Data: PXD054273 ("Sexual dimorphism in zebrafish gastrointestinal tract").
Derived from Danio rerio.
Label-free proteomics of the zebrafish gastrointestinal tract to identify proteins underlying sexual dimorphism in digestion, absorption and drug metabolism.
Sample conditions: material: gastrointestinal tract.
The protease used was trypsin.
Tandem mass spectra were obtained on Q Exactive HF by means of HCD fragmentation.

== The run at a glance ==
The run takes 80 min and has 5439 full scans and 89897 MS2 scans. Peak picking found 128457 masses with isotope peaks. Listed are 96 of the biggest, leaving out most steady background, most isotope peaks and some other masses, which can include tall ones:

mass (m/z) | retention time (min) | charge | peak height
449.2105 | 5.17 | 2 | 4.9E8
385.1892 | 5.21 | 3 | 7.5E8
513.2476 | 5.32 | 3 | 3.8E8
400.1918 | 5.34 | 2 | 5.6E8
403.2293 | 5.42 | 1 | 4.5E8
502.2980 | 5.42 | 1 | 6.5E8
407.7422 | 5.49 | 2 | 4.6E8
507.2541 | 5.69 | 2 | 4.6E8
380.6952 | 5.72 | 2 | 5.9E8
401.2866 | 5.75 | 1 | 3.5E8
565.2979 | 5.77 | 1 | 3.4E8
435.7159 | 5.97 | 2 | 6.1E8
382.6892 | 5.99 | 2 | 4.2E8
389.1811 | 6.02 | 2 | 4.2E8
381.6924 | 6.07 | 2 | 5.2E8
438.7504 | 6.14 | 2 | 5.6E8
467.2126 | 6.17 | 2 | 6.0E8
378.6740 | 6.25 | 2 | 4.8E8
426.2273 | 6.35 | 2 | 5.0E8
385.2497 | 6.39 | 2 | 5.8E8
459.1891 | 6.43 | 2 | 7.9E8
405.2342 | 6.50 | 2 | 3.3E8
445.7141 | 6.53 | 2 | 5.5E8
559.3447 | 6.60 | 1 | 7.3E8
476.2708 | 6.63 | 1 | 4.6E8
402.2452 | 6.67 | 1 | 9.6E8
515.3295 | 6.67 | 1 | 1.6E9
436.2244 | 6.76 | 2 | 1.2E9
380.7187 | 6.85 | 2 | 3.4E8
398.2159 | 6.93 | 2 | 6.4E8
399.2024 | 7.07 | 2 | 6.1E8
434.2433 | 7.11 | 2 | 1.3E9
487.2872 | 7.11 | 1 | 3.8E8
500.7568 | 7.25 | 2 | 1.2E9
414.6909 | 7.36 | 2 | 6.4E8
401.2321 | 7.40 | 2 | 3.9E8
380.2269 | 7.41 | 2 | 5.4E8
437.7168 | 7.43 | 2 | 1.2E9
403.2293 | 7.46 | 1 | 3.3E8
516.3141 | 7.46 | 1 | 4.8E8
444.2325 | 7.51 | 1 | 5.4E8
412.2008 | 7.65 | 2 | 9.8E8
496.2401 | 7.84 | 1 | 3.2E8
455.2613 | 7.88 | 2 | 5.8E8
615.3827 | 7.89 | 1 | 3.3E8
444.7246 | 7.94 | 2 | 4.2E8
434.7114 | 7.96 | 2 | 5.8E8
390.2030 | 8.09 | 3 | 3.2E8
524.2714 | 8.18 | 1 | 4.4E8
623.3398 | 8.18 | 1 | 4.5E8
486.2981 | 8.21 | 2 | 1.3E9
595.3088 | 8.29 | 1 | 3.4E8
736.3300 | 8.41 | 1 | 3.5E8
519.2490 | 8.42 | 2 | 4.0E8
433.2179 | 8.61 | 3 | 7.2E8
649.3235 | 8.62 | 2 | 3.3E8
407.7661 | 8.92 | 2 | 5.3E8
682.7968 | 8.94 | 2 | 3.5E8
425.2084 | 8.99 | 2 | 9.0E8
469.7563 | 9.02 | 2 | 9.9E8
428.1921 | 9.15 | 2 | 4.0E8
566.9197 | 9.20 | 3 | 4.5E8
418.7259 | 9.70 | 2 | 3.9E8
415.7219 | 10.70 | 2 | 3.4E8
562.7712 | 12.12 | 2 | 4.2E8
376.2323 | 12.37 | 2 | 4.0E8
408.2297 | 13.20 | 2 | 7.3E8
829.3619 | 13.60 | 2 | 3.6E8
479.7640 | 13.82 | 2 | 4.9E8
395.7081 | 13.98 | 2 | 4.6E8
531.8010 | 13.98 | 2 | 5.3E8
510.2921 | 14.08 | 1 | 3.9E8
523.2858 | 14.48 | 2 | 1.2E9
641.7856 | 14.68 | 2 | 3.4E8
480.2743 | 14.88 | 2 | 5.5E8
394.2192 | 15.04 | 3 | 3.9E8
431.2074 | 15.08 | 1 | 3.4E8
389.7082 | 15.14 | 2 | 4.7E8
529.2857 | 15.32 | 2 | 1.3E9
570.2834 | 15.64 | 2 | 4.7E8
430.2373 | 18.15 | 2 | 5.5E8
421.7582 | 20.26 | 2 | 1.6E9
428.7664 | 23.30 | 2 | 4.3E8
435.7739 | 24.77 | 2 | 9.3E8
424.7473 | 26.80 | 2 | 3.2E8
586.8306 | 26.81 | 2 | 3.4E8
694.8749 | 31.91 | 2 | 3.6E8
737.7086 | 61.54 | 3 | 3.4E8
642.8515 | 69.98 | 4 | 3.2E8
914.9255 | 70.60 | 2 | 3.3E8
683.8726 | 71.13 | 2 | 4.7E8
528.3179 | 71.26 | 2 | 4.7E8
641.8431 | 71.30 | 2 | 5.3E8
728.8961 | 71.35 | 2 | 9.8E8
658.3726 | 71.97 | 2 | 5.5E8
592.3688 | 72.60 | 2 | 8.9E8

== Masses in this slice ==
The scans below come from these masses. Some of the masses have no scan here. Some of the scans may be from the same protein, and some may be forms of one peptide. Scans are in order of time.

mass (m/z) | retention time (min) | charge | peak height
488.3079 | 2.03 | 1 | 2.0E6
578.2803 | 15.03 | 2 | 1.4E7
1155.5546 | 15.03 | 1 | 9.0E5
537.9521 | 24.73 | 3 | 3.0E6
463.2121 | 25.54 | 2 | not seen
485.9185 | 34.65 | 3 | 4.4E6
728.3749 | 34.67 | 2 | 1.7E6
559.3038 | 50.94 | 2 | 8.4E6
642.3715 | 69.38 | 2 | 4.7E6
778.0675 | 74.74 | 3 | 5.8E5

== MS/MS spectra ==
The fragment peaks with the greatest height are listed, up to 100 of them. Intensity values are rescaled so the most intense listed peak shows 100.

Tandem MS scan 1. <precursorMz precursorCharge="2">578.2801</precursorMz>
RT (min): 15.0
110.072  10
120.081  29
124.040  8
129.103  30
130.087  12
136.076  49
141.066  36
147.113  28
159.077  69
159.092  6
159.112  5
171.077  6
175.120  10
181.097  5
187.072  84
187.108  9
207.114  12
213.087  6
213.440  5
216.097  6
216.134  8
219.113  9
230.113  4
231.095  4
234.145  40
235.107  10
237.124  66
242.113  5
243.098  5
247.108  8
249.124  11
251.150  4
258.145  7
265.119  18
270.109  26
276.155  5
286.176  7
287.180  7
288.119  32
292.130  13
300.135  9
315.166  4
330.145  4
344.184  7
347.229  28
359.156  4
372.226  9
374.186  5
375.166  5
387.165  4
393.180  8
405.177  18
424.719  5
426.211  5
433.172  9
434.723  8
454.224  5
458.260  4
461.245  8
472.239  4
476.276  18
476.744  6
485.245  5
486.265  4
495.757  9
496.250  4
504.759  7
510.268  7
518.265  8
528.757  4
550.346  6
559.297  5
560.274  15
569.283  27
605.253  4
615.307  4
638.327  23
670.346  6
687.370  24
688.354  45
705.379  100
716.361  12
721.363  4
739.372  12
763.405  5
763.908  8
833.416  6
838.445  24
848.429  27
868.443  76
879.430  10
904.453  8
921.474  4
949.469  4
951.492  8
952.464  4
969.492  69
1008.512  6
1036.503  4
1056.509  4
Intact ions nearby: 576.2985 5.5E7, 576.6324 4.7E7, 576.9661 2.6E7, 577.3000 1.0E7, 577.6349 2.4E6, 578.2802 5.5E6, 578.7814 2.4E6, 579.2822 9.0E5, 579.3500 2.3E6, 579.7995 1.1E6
Peak labels: 147.113: y1 | 234.145: y2 | 347.229: y3 | 476.276: y4 | 705.379: y6 | 868.443: y7 | 434.723: y7++ | 969.492: y8 | 485.245: y8++ | 187.072: b2 | 288.119: b3 | 129.103: y1-H2O | 130.087: y1-NH3 | 216.134: y2-H2O | 458.260: y4-H2O | 687.370: y6-H2O | 688.354: y6-NH3 | 344.184: y6-H2O++ | 426.211: y7-NH3++ | 952.464: y8-NH3 | 270.109: b3-H2O | 433.172: b4-H2O | 159.077: a2 | 230.113: internal QT | 237.124: internal TY-CO | 247.108: internal TY-H2O | 265.119: internal TY | 292.130: internal YQ | 359.156: internal QTE | 375.166: internal TYQ-H2O | 393.180: internal TYQ | 472.239: internal QTEL | 136.076: imm(Y)
Candidates, best first:
#1 GETYQTELSK [confident]
Protein: Beta-hexosaminidase (hexa, Q567F4)
Probably mixed in: EFYTENPQK/2 at m/z 578.27, with 372.226: y3 | 486.265: y4 | 615.307: y5 | 716.361: y6

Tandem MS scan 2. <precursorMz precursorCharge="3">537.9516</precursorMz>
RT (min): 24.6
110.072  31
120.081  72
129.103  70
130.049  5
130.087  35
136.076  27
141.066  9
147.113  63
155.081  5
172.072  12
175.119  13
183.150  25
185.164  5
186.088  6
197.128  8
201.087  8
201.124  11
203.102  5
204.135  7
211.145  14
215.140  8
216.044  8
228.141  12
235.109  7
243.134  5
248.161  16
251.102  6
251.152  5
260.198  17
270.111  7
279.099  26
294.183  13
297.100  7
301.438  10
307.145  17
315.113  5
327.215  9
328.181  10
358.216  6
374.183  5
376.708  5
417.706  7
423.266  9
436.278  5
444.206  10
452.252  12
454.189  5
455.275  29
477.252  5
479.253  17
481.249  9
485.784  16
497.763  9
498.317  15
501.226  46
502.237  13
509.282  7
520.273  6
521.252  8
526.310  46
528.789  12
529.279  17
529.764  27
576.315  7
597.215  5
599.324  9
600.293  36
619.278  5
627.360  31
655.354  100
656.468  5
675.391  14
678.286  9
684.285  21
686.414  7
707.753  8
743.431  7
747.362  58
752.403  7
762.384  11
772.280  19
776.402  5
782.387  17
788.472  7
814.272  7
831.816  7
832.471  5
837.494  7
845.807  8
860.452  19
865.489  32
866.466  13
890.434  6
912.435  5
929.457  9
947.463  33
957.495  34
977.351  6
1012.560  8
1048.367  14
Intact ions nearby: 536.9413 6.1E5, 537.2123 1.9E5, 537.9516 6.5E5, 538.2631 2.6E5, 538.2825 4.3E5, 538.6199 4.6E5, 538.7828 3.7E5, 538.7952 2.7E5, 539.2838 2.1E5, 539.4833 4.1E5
Peak labels: 147.113: y1 | 307.145: y2 | 444.206: y3 | 501.226: y4 | 600.293: y5 | 747.362: y6 | 374.183: y6++ | 860.452: y7 | 957.495: y8 | 479.253: y8++ | 327.215: b3 | 455.275: b4 | 228.141: b4++ | 526.310: b5 | 655.354: b6 | 328.181: b6++ | 752.403: b7 | 376.708: b7++ | 865.489: b8 | 1012.560: b9 | 129.103: y1-H2O | 130.087: y1-NH3 | 509.282: b5-NH3 | 576.315: b11-NH3++ | 498.317: a5 | 627.360: a6 | 837.494: a8 | 183.150: internal PL-CO | 201.087: internal AE | 211.145: internal PL | 358.216: internal PLF | 454.189: internal VGHC[Carbamidomethyl] | 110.072: imm(H) | 120.081: imm(F)
Candidates, best first:
#1 RGIQAEPLFVGHC[Carbamidomethyl]K [confident]
Protein: Beta-hexosaminidase (hexa, Q567F4)

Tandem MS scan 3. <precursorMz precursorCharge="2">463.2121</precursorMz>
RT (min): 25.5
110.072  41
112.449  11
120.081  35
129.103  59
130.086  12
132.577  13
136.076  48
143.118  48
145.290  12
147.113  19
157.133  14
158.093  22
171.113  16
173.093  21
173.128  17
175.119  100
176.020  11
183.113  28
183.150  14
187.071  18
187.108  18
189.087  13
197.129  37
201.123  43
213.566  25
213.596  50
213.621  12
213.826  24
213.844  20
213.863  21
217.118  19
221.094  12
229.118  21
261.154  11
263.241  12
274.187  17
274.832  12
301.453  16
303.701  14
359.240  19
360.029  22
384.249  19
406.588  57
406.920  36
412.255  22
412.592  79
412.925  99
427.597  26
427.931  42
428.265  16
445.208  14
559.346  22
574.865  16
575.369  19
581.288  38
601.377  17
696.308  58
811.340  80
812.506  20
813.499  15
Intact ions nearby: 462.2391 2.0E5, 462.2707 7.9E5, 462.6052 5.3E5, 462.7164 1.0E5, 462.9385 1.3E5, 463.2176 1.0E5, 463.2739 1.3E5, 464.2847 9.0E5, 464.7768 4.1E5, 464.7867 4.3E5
Peak labels: no assignments
Candidates, best first: no confident match

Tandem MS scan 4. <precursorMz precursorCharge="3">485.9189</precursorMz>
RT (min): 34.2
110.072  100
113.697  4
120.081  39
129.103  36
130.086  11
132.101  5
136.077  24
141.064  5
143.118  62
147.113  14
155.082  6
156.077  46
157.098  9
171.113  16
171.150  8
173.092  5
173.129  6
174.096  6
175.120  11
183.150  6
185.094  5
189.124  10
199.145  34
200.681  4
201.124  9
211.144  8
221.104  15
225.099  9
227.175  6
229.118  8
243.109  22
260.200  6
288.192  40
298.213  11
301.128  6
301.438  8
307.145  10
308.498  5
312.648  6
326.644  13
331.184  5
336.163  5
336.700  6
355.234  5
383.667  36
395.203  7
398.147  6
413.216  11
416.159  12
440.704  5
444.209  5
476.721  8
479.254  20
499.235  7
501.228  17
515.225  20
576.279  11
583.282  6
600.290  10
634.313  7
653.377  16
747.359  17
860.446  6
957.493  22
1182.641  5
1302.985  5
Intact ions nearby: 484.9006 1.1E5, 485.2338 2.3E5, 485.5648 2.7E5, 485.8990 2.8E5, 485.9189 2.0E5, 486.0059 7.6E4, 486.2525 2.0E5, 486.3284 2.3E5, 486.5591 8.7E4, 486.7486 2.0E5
Against scan 2, the neutral mass is about 156.10 Da lighter. Shared peaks include scan 2's y2, y3, y4, y5, y6, y7, y8 and y8++. Moved by the same mass: that scan's b3 to 171.113 (b2 here).
Peak labels: 147.113: y1 | 307.145: y2 | 444.209: y3 | 501.228: y4 | 600.290: y5 | 747.359: y6 | 860.446: y7 | 957.493: y8 | 479.254: y8++ | 171.113: b2 | 129.103: y1-H2O | 130.086: y1-NH3 | 634.313: y11-H2O++ | 143.118: a2 | 110.072: imm(H) | 120.081: imm(F)
Candidates, best first:
#1 GIQAEPLFVGHC[Carbamidomethyl]K [confident]
Protein: Beta-hexosaminidase (hexa, Q567F4)

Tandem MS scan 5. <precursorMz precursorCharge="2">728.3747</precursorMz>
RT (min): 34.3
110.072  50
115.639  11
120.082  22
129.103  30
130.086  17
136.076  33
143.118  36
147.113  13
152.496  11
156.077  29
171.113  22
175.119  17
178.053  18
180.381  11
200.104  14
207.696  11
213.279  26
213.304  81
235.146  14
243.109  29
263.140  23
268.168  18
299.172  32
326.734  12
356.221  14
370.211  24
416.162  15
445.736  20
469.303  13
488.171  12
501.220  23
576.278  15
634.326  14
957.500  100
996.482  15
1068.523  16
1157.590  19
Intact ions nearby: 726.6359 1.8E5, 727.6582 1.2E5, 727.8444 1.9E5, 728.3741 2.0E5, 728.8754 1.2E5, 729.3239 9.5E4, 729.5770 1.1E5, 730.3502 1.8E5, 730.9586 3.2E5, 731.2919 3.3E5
The same neutral mass as scan 4, in a different charge state and at about the same time. Recurring here: that scan's b2, y1, y4 and y8.
Peak labels: 147.113: y1 | 501.220: y4 | 957.500: y8 | 1157.590: y10 | 171.113: b2 | 299.172: b3 | 370.211: b4 | 129.103: y1-H2O | 130.086: y1-NH3 | 1068.523: y9-H2O | 634.326: y11-H2O++ | 143.118: a2 | 200.104: internal QA | 110.072: imm(H) | 120.082: imm(F)
Candidates, best first:
#1 GIQAEPLFVGHC[Carbamidomethyl]K [confident]
Protein: Beta-hexosaminidase (hexa, Q567F4)

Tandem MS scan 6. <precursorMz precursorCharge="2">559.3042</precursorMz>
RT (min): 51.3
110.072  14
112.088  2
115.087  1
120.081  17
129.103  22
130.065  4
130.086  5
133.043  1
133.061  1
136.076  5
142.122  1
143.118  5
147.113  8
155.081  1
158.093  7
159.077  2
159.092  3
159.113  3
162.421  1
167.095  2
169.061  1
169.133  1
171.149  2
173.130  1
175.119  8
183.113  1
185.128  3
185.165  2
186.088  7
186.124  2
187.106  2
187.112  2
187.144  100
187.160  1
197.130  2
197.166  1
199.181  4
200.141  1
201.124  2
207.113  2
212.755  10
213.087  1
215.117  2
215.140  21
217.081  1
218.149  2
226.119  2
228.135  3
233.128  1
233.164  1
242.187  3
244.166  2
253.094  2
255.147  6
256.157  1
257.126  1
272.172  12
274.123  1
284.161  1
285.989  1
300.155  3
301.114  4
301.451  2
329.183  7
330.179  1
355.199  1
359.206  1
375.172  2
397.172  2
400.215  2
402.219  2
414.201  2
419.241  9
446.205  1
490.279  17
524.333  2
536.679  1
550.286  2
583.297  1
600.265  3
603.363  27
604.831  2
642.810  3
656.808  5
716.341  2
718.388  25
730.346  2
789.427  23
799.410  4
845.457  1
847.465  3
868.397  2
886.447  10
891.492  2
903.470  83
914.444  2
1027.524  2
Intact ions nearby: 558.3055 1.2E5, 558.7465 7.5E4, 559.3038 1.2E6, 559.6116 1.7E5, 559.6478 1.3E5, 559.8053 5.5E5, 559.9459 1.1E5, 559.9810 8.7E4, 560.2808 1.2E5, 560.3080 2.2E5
Peak labels: 175.119: y1 | 272.172: y2 | 419.241: y3 | 490.279: y4 | 603.363: y5 | 718.388: y6 | 789.427: y7 | 903.470: y8 | 215.140: b2 | 329.183: b3 | 400.215: b4 | 158.093: y1-NH3 | 255.147: y2-NH3 | 886.447: y8-NH3 | 197.130: b2-H2O | 187.144: a2 | 185.128: internal LA | 186.088: internal NA | 200.141: internal LN-CO | 228.135: internal LN | 300.155: internal ADL | 301.114: internal NAD | 414.201: internal LNAD | 112.088: imm(R-NH3) | 120.081: imm(F)
Candidates, best first:
#1 TLNADLAFPR [confident]
Protein: Beta-hexosaminidase (hexa, Q567F4)

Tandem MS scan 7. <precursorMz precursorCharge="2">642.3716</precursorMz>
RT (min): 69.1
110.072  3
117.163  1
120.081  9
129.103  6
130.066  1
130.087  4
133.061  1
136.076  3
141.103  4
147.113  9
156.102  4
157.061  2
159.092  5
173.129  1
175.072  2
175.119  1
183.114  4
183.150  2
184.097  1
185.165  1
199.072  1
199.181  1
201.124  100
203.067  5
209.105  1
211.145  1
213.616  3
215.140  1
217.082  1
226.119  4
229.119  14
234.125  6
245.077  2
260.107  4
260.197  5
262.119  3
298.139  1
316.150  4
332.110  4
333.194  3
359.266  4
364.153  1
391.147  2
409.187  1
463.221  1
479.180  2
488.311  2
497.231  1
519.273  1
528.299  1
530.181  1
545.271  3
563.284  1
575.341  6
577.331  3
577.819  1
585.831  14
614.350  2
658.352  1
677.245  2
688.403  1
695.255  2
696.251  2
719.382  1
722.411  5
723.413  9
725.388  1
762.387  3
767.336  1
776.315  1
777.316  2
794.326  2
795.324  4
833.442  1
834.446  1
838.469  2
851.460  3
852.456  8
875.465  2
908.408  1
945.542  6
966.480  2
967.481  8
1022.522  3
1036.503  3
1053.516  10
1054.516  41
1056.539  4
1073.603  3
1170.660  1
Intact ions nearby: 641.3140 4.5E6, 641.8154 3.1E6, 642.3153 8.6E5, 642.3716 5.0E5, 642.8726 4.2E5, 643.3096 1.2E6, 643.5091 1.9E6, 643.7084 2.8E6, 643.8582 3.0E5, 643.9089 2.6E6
Peak labels: 147.113: y1 | 333.194: y2 | 688.403: y5 | 945.542: y8 | 1073.603: y9 | 1170.660: y10 | 585.831: y10++ | 211.145: b2 | 838.469: b8 | 129.103: y1-H2O | 130.087: y1-NH3 | 528.299: y9-H2O++ | 183.150: a2 | 159.092: imm(W)
Candidates, best first:
#1 IPQGTVLEIWK [probable]
Protein: Beta-hexosaminidase (hexa, Q567F4)

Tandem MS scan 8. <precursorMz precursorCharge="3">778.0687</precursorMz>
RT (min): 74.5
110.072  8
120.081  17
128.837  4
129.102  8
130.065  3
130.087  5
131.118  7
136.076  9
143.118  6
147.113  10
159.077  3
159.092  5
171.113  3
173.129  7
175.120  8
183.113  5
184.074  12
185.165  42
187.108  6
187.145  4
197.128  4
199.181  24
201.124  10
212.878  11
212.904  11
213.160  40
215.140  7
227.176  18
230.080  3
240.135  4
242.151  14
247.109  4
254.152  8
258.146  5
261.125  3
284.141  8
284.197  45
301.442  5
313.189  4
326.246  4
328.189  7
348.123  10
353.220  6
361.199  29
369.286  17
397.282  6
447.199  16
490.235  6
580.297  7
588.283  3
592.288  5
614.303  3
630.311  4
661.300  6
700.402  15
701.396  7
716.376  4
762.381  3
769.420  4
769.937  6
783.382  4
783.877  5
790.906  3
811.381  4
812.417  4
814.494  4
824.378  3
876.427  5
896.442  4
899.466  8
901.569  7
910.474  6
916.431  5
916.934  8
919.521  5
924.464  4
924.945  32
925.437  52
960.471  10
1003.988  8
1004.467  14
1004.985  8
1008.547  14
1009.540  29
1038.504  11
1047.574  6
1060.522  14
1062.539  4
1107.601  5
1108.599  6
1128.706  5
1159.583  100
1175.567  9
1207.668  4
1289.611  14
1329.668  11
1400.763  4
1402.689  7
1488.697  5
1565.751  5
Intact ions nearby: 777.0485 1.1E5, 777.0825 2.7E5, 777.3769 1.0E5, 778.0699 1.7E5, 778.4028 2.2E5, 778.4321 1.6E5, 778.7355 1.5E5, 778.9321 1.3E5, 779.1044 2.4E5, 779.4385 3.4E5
Peak labels: 175.120: y1 | 361.199: y2 | 661.300: y5 | 824.378: y6 | 1038.504: y8 | 1175.567: y9 | 588.283: y9++ | 1289.611: y10 | 1402.689: y11 | 1565.751: y12 | 783.382: y12++ | 876.427: y13++ | 924.945: y14++ | 960.471: y15++ | 1003.988: y16++ | 1060.522: y17++ | 213.160: b2 | 326.246: b3 | 916.431: y14-NH3++ | 185.165: a2 | 110.072: imm(H) | 136.076: imm(Y) | 159.092: imm(W) | 783.877: y12++ isotope | 916.934: y14-NH3++ isotope
Candidates, best first:
#1 VLLSAPWYINHITYGQDWR [confident]
Protein: Beta-hexosaminidase (hexa, Q567F4)
Probably mixed in: LIGIPYSFTFELR/2 at m/z 778.43, with 227.176: b2 | 284.197: b3 | 397.282: b4 | 899.466: y7 | 1159.583: y9

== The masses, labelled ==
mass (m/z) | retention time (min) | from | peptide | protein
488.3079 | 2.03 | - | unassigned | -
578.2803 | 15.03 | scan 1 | GETYQTELSK | hexa
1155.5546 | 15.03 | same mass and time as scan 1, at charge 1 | GETYQTELSK | hexa
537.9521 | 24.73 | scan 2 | RGIQAEPLFVGHC[Carbamidomethyl]K | hexa
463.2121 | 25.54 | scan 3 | unassigned | -
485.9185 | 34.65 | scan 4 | GIQAEPLFVGHC[Carbamidomethyl]K | hexa
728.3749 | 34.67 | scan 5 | GIQAEPLFVGHC[Carbamidomethyl]K | hexa
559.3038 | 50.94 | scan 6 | TLNADLAFPR | hexa
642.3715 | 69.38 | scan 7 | IPQGTVLEIWK | hexa
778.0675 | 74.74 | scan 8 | VLLSAPWYINHITYGQDWR | hexa

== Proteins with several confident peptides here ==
- Scans 1, 2, 4, 5, 6, 7 and 8: 6 peptides of Beta-hexosaminidase (hexa, Q567F4). These scans cover residues 388-408, 416-434, 493-502 and 513-526 of its 532 residues.